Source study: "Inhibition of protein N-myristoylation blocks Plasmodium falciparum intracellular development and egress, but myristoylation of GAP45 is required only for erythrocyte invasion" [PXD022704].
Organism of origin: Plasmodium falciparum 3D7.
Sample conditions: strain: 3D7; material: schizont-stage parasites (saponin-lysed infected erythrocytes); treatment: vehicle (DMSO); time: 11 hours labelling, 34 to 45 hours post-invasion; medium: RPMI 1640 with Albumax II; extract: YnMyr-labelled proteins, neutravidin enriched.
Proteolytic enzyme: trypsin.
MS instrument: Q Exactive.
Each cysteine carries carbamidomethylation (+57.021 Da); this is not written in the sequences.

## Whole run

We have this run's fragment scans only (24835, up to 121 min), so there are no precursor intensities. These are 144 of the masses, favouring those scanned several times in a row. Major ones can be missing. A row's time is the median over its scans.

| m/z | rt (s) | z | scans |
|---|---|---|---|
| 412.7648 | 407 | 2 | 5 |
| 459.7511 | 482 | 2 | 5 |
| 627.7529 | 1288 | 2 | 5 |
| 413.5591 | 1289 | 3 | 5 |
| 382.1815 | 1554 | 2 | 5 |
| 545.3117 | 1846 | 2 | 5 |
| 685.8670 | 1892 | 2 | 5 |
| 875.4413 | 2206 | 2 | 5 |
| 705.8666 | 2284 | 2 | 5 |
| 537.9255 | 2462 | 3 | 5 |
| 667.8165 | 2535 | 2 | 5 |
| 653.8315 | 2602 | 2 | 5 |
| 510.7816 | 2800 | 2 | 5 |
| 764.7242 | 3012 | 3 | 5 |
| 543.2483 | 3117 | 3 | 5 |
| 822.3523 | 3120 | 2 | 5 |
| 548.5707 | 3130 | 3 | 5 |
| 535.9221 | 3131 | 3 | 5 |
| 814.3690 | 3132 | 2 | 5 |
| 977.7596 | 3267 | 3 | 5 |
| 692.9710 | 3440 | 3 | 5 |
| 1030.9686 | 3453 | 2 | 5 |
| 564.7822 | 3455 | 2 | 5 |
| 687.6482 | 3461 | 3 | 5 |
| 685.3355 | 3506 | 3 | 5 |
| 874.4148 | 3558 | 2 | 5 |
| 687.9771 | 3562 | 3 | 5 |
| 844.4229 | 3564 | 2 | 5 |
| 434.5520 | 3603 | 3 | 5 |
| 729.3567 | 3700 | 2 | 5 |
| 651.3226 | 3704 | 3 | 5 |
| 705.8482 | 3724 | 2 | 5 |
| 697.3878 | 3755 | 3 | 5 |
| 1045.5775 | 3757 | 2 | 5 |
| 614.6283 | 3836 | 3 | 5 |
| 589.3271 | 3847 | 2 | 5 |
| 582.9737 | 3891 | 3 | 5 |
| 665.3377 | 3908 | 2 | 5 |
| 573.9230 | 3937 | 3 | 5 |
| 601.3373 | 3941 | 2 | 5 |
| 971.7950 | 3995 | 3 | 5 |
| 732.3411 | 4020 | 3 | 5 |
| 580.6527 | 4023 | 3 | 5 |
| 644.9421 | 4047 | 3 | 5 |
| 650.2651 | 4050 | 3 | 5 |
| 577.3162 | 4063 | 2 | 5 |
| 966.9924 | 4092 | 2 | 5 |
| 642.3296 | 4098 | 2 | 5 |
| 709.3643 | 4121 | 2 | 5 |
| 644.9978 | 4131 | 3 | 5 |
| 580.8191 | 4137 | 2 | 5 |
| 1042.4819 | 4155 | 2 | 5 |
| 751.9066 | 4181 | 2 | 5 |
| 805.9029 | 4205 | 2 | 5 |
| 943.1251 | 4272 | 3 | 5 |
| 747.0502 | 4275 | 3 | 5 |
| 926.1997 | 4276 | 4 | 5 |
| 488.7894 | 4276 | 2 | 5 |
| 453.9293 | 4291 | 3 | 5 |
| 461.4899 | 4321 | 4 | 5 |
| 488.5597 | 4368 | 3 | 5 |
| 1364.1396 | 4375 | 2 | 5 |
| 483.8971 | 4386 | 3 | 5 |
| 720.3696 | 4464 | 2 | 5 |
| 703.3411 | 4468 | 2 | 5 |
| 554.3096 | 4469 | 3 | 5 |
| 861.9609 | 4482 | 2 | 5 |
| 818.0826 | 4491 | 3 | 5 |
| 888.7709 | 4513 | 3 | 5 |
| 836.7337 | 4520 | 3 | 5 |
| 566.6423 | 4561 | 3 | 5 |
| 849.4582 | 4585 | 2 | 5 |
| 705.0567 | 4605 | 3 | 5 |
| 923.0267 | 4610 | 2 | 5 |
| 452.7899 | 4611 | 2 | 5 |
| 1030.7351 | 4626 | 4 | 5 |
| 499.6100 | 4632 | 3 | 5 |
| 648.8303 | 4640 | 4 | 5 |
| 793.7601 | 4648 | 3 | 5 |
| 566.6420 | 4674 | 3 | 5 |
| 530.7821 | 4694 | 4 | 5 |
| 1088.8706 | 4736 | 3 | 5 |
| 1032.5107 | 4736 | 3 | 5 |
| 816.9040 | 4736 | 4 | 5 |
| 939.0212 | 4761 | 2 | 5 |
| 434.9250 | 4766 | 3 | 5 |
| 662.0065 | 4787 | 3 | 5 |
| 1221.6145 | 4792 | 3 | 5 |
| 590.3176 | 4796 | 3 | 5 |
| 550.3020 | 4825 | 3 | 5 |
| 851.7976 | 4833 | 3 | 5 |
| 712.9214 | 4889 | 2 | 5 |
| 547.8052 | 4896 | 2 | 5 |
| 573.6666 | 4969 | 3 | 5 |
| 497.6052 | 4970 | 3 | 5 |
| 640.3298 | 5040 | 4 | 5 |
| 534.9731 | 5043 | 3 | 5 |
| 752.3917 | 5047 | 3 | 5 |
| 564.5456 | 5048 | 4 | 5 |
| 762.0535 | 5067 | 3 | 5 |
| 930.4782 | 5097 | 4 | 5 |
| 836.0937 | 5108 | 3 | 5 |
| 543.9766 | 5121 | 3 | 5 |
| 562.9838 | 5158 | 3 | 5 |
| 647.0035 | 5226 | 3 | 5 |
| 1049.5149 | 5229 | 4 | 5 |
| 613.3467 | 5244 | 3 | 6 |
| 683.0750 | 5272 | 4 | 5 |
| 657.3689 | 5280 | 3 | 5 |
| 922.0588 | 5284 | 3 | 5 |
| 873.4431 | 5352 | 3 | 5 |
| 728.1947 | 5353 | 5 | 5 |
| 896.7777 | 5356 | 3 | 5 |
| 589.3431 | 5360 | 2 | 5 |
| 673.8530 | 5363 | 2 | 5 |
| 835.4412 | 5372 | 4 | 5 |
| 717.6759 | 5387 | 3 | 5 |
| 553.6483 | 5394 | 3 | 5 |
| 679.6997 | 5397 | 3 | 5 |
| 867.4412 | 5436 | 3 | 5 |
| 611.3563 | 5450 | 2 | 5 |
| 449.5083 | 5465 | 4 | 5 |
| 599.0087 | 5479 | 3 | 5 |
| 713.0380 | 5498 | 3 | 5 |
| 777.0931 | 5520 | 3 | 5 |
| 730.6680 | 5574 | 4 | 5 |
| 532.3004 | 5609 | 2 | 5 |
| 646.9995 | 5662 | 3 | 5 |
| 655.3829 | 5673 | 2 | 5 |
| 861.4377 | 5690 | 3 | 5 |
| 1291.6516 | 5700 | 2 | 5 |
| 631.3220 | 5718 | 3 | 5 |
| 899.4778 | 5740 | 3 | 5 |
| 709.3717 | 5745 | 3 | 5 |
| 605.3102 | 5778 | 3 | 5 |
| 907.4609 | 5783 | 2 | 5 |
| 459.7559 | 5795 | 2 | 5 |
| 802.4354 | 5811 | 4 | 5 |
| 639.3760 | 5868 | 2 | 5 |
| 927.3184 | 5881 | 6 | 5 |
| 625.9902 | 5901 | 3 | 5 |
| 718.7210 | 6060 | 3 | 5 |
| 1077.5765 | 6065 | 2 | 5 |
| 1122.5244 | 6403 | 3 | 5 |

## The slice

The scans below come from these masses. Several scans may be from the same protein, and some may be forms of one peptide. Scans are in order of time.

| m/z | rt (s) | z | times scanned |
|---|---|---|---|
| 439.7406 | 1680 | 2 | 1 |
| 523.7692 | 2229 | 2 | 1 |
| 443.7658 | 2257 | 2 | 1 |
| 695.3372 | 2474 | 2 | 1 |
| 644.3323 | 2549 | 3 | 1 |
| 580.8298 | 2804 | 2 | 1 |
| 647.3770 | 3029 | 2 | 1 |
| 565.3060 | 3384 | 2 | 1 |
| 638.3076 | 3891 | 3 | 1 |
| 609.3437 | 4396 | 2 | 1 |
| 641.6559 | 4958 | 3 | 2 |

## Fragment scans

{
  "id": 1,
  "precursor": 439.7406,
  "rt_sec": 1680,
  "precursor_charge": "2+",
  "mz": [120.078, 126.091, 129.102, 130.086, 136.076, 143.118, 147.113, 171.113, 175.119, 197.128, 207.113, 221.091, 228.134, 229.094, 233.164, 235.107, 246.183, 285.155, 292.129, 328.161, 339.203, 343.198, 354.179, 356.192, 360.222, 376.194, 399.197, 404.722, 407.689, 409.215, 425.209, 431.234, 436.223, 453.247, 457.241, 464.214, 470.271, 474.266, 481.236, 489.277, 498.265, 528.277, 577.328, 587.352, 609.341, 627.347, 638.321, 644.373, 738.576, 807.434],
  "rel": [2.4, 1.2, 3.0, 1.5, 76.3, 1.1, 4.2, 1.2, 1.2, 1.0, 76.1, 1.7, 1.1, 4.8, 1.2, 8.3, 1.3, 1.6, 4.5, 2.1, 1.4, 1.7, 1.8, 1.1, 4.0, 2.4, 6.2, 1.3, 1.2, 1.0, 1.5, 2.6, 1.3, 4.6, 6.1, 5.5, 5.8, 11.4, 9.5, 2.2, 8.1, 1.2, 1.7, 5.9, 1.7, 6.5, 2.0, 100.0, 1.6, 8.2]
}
Possible identities: {"AYGLNNVK": 0.99}
Assignments: 129.102: y1-H2O, 130.086: y1-NH3, 136.076: Y immonium, 143.118: internal GL-CO, 147.113: y1, 171.113: internal GL, 207.113: a2, 221.091: internal YG, 228.134: internal LN, 229.094: internal NN, 235.107: b2, 246.183: y2, 285.155: internal GLN, 292.129: b3, 328.161: internal NNV, 343.198: y3-NH3, 360.222: y3, 399.197: internal GLNN, 457.241: y4-NH3, 474.266: y4, 587.352: y5, 627.347: y6-NH3, 644.373: y6, 807.434: y7

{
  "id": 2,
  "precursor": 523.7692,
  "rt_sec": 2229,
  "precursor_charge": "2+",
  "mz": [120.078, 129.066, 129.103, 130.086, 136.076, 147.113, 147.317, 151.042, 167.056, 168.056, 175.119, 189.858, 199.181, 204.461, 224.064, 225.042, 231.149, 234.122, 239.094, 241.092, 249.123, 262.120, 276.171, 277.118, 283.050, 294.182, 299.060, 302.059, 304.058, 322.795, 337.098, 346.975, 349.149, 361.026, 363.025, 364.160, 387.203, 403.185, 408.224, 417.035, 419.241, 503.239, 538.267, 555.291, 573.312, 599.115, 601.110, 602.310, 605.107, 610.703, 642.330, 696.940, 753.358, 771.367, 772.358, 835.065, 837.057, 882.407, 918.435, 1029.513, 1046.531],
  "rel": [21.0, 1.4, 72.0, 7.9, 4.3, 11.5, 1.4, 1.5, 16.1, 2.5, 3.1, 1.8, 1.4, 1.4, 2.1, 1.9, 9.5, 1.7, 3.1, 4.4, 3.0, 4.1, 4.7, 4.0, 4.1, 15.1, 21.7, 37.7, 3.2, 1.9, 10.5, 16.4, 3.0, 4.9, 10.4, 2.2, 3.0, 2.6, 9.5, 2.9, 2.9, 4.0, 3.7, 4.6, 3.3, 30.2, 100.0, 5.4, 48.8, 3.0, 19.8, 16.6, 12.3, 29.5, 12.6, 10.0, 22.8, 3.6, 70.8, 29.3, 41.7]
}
Possible identities: {"KFESFNFK": 0.99}
Assignments: 129.103: y1-H2O, 130.086: y1-NH3, 147.113: y1, 276.171: b2, 294.182: y2, 349.149: internal SFN, 387.203: b3-H2O, 408.224: y3, 538.267: y4-NH3, 555.291: y4, 642.330: y5, 753.358: b6, 771.367: y6, 882.407: b7-H2O, 918.435: y7, 1046.531: p

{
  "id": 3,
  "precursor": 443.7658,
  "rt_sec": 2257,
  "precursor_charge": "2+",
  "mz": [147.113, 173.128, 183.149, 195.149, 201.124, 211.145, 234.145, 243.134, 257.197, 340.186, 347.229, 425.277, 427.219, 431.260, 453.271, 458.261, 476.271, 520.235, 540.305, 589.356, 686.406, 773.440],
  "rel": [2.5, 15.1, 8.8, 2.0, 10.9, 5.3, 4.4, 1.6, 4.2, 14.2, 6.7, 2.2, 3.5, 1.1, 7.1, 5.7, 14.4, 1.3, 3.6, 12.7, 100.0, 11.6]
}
Possible identities: {"ISPIEISK": 0.99}
Assignments: 147.113: y1, 173.128: a2, 183.149: internal PI-CO, 201.124: b2, 211.145: internal PI, 234.145: y2, 243.134: internal IE, 340.186: internal PIE, 347.229: y3, 427.219: internal SPIE, 453.271: internal PIEI, 458.261: y4-H2O, 476.271: y4, 540.305: b5, 589.356: y5, 686.406: y6, 773.440: y7

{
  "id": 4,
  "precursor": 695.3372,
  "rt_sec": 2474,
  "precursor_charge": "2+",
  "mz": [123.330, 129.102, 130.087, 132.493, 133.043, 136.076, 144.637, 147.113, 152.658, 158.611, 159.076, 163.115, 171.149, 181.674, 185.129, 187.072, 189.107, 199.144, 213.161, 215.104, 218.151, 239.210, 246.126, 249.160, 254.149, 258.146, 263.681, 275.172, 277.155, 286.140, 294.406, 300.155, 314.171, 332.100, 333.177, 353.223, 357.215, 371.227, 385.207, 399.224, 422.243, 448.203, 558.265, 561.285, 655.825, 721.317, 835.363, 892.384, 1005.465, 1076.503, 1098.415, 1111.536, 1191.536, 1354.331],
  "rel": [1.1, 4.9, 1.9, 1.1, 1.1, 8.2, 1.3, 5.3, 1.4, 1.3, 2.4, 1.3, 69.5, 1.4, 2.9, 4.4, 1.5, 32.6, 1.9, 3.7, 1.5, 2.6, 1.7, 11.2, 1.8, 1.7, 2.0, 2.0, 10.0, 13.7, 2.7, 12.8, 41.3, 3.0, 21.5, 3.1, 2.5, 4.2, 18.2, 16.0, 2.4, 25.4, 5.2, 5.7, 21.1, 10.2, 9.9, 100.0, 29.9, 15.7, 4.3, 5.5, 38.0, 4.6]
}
Possible identities: {"VVDALGNCIDGEK": 0.99}
Assignments: 129.102: y1-H2O, 130.087: y1-NH3, 133.043: C(cam) immonium, 147.113: y1, 159.076: internal DA-CO, 171.149: a2, 185.129: internal AL, 187.072: internal DA, 199.144: b2, 215.104: internal VD, 258.146: y2-H2O, 286.140: internal VDA, 300.155: internal DAL, 314.171: b3, 332.100: internal GNC, 333.177: y3, 357.215: a4, 385.207: b4, 399.224: internal VDAL, 448.203: y4, 561.285: y5, 721.317: y6, 835.363: y7, 892.384: y8, 1005.465: y9, 1076.503: y10, 1191.536: y11

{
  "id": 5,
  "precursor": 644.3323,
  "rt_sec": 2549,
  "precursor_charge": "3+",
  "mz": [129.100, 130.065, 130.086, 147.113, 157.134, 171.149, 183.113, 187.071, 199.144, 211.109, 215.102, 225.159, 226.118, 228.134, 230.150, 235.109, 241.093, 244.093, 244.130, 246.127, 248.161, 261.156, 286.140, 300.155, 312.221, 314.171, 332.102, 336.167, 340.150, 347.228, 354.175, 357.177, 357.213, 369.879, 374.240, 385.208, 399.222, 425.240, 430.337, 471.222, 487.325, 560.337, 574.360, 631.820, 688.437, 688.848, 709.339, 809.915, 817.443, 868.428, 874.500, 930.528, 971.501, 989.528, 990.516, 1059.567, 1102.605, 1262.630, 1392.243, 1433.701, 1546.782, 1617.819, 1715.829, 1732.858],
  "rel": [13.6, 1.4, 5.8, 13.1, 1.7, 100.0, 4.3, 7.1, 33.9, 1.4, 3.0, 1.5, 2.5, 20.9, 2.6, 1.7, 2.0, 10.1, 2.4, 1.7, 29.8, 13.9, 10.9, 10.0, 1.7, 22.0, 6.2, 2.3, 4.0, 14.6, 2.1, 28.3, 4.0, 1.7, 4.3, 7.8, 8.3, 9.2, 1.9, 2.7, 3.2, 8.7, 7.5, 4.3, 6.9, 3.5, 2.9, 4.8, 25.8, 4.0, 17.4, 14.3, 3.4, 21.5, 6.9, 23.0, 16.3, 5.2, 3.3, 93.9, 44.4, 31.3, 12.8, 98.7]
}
Against scan 4, this peptide measures about 541.32 Da heavier. Recurring here: scan 4's b2, b3, b4 and y1. Shifted by that mass: that scan's y3 to 874.500 (y8 here), y4 to 989.528 (y9 here), y5 to 1102.605 (y10 here), y6 to 1262.630 (y11 here), y8 to 1433.701 (y13 here).
Possible identities: {"VVDALGNCIDGEKNVVTK": 0.99}
Assignments: 130.086: y1-NH3, 147.113: y1, 171.149: a2, 187.071: internal DA, 199.144: b2, 215.102: internal VD, 230.150: y2-H2O, 248.161: y2, 286.140: internal VDA, 300.155: internal DAL, 314.171: b3, 332.102: internal GNC, 347.228: y3, 357.177: internal DALG, 357.213: a4, 385.208: b4, 399.222: internal VDAL, 560.337: y5, 631.820: y11++, 688.437: y6, 688.848: y12++, 874.500: y8, 971.501: y9-H2O, 989.528: y9, 1102.605: y10, 1262.630: y11, 1433.701: y13, 1546.782: y14, 1617.819: y15, 1715.829: y16-NH3, 1732.858: y16

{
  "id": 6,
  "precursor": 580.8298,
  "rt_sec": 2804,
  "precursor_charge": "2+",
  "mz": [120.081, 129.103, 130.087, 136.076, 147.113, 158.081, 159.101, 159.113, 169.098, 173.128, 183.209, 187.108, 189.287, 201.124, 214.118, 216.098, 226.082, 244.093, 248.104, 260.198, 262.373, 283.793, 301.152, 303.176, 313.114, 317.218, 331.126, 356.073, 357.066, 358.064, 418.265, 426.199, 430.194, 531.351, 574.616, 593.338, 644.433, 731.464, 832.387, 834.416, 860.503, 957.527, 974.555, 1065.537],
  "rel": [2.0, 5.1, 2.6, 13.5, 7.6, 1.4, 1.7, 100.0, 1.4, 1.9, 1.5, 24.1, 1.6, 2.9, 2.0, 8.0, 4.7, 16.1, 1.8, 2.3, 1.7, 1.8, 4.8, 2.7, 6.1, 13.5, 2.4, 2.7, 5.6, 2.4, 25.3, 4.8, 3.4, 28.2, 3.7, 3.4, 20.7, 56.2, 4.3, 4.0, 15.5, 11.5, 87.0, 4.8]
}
Possible identities: {"SVNESIITGIK": 0.99}
Assignments: 129.103: y1-H2O, 130.087: y1-NH3, 147.113: y1, 159.113: a2, 169.098: b2-H2O, 173.128: internal SI-CO, 187.108: b2, 201.124: internal SI, 214.118: internal VN, 216.098: internal NE-CO, 226.082: internal NE-H2O, 244.093: internal NE, 260.198: y2, 301.152: b3, 313.114: internal NES-H2O, 317.218: y3, 331.126: internal NES, 418.265: y4, 430.194: b4, 531.351: y5, 644.433: y6, 731.464: y7, 860.503: y8, 957.527: y9-NH3, 974.555: y9

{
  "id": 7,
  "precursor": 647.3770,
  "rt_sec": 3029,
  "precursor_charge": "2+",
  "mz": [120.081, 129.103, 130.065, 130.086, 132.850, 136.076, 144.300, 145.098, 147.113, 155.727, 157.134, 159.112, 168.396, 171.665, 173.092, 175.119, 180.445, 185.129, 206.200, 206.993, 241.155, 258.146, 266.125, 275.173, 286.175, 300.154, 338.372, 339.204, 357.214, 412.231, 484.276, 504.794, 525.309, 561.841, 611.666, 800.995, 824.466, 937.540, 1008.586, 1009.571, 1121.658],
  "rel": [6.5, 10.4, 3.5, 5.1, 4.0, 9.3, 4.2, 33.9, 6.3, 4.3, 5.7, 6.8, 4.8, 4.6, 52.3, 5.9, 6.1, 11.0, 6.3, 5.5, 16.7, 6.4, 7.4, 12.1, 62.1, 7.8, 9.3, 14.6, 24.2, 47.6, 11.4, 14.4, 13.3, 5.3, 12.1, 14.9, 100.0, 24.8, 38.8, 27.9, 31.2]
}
Possible identities: {"TAIAIDAIIHQK": 0.99}
Assignments: 129.103: y1-H2O, 130.086: y1-NH3, 145.098: a2, 147.113: y1, 157.134: internal AI-CO, 173.092: b2, 185.129: internal AI, 258.146: y2-NH3, 266.125: internal HQ, 275.173: y2, 286.175: b3, 300.154: internal AID, 339.204: b4-H2O, 357.214: b4, 412.231: y3, 504.794: y9++, 525.309: y4, 824.466: y7, 937.540: y8, 1008.586: y9, 1121.658: y10

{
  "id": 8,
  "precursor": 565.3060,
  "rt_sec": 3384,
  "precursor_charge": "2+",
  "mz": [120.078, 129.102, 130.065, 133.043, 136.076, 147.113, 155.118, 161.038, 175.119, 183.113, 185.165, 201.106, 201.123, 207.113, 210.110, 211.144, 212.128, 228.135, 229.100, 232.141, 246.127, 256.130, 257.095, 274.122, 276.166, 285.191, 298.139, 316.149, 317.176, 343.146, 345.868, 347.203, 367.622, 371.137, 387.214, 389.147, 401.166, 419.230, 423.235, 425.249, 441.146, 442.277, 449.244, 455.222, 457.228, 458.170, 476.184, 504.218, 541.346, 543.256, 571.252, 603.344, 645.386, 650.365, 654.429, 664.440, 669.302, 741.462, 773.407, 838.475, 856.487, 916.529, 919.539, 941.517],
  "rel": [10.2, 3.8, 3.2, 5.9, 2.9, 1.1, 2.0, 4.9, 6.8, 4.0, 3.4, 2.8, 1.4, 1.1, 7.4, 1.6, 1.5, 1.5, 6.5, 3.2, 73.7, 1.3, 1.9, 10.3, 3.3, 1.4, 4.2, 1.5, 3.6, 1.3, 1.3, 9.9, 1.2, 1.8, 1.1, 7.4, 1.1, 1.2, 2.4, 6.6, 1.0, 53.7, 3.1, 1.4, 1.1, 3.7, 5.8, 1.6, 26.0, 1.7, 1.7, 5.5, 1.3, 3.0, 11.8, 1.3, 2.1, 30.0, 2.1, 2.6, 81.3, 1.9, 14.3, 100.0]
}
Possible identities: {"CIDSLVPIGR": 0.99}
Assignments: 133.043: a1, 175.119: y1, 183.113: internal SL-H2O, 201.123: internal SL, 211.144: internal PI, 232.141: y2, 246.127: a2, 274.122: b2, 298.139: internal IDS-H2O, 316.149: internal IDS, 371.137: b3-H2O, 389.147: b3, 425.249: y4-NH3, 442.277: y4, 458.170: b4-H2O, 476.184: b4, 541.346: y5, 571.252: b5-H2O, 654.429: y6, 741.462: y7, 838.475: y8-H2O, 856.487: y8

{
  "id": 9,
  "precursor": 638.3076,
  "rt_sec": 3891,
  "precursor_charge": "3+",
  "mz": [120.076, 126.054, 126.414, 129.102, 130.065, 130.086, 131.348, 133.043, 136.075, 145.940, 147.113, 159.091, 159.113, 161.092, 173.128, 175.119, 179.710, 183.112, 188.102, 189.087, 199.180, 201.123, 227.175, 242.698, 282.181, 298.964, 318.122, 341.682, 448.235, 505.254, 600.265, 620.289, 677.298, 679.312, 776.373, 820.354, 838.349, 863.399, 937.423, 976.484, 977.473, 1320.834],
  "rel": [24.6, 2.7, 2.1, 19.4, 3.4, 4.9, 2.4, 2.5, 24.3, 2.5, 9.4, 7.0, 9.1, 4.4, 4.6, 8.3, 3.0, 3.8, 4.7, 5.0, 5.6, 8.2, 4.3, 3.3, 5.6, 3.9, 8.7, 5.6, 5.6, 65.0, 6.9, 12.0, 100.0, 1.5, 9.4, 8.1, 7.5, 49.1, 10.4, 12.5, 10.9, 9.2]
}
Possible identities: {"TSSNEVGYVLSVGDGICR": 0.99}
Assignments: 133.043: C(cam) immonium, 136.075: Y immonium, 161.092: a2, 173.128: internal LS-CO, 175.119: y1, 183.112: internal LS-H2O, 189.087: b2, 201.123: internal LS, 318.122: y2-NH3, 448.235: y3, 505.254: y4, 600.265: b6-H2O, 620.289: y5, 677.298: y6, 776.373: y7, 820.354: b8-H2O, 838.349: b8, 863.399: y8, 937.423: b9, 976.484: y9

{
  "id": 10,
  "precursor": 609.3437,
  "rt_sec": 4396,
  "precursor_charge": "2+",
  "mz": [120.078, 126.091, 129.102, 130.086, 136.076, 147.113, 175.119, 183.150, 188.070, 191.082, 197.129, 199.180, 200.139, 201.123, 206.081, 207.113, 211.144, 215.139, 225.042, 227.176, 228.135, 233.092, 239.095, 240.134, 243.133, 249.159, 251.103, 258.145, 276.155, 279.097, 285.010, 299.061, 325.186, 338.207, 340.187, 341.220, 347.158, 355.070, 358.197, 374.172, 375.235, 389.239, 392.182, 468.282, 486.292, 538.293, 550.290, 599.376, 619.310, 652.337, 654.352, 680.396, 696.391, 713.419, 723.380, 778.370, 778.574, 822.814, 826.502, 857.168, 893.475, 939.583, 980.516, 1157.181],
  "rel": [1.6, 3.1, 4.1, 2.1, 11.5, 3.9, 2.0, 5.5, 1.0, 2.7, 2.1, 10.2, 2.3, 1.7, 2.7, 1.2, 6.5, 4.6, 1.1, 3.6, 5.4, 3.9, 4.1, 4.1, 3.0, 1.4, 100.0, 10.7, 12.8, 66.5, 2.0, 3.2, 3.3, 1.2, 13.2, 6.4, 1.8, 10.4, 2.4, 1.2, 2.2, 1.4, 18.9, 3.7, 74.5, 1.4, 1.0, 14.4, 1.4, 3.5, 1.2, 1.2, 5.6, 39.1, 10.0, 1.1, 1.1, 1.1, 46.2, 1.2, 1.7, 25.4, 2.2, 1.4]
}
Possible identities: {"DYLLNLPIEK": 0.99}
Assignments: 129.102: y1-H2O, 130.086: y1-NH3, 136.076: Y immonium, 147.113: y1, 183.150: internal LP-CO, 199.180: internal LL-CO, 200.139: internal LN-CO, 211.144: internal LP, 215.139: internal IE-CO, 227.176: internal LL, 228.135: internal LN, 243.133: internal IE, 251.103: a2, 258.145: y2-H2O, 276.155: y2, 279.097: b2, 325.186: internal NLP, 340.187: internal PIE, 341.220: internal LLN, 374.172: b3-H2O, 389.239: y3, 392.182: b3, 468.282: y4-H2O, 486.292: y4, 599.376: y5, 619.310: b5, 696.391: y6-NH3, 713.419: y6, 826.502: y7, 939.583: y8

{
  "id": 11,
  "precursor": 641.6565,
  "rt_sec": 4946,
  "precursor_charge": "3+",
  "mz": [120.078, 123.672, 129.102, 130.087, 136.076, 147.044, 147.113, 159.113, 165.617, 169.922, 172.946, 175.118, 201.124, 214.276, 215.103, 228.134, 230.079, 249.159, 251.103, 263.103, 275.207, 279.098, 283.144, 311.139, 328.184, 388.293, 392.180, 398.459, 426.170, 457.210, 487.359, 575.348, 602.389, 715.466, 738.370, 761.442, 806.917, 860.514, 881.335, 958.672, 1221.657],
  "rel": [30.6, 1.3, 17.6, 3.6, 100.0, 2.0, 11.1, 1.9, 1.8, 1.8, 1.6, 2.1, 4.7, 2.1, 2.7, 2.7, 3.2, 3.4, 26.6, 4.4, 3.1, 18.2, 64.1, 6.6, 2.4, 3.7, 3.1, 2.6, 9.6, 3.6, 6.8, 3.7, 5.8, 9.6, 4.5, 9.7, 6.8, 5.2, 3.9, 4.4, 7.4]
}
Possible identities: {"YFDYLDNNYLDVLKK": 0.99}
Assignments: 120.078: F immonium, 129.102: y1-H2O, 130.087: y1-NH3, 136.076: Y immonium, 147.113: y1, 215.103: internal DV, 230.079: internal DN, 251.103: internal DY-CO, 263.103: internal FD, 275.207: y2, 279.098: internal DY, 283.144: a2, 311.139: b2, 388.293: y3, 392.180: internal DYL, 426.170: b3, 487.359: y4, 602.389: y5, 715.466: y6, 806.917: y13++, 860.514: y7-H2O, 1221.657: y10

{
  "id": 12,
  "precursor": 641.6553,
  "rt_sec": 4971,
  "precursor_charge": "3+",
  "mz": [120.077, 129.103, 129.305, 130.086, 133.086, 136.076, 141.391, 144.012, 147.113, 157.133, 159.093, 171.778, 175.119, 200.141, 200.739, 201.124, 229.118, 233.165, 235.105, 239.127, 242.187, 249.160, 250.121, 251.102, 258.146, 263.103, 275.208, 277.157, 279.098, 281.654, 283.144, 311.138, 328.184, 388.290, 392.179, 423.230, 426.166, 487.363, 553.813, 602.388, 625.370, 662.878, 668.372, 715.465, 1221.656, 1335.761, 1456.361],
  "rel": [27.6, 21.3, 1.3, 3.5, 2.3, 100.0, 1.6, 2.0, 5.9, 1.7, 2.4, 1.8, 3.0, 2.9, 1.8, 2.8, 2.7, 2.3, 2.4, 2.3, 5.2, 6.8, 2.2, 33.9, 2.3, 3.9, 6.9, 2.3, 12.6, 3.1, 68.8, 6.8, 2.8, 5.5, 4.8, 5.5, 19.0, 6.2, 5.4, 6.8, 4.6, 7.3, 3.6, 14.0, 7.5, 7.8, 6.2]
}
The same precursor as scan 11 and at about the same time. Recurring here: that scan's b3, y1, y2, y3, y4, y5, y6 and y10.
Possible identities: {"YFDYLDNNYLDVLKK": 0.99}
Assignments: 129.103: y1-H2O, 130.086: y1-NH3, 136.076: Y immonium, 147.113: y1, 201.124: internal LD-CO, 229.118: internal LD, 242.187: internal LK, 249.160: internal YL-CO, 251.102: internal DY-CO, 263.103: internal FD, 275.208: y2, 277.157: internal YL, 279.098: internal DY, 283.144: a2, 311.138: b2, 328.184: internal LDV, 388.290: y3, 392.179: internal DYL, 426.166: b3, 487.363: y4, 553.813: y9++, 602.388: y5, 715.465: y6, 1221.656: y10

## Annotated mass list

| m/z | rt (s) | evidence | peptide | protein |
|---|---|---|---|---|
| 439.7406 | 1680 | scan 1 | AYGLNNVK | ATP synthase subunit alpha (O96252) |
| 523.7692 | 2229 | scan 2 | KFESFNFK | ATP synthase subunit alpha (O96252) |
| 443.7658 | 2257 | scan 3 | ISPIEISK | ATP synthase subunit alpha (O96252) |
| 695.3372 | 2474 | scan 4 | VVDALGNCIDGEK | ATP synthase subunit alpha (O96252) |
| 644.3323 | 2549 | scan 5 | VVDALGNCIDGEKNVVTK | ATP synthase subunit alpha (O96252) |
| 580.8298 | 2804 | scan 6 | SVNESIITGIK | ATP synthase subunit alpha (O96252) |
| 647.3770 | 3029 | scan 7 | TAIAIDAIIHQK | ATP synthase subunit alpha (O96252) |
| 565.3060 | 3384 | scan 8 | CIDSLVPIGR | ATP synthase subunit alpha (O96252) |
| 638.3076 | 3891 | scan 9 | TSSNEVGYVLSVGDGICR | ATP synthase subunit alpha (O96252) |
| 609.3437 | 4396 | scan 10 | DYLLNLPIEK | ATP synthase subunit alpha (O96252) |
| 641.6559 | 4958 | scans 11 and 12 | YFDYLDNNYLDVLKK | ATP synthase subunit alpha (O96252) |

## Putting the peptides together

- Scans 1, 2, 3, 4, 5, 6, 7, 8, 9, 10, 11 and 12: 11 peptides of ATP synthase subunit alpha (PF3D7_0217100, O96252). These scans cover residues 36-43, 48-81, 146-163, 180-200, 215-226, 491-500 and 508-522 of its 551 residues.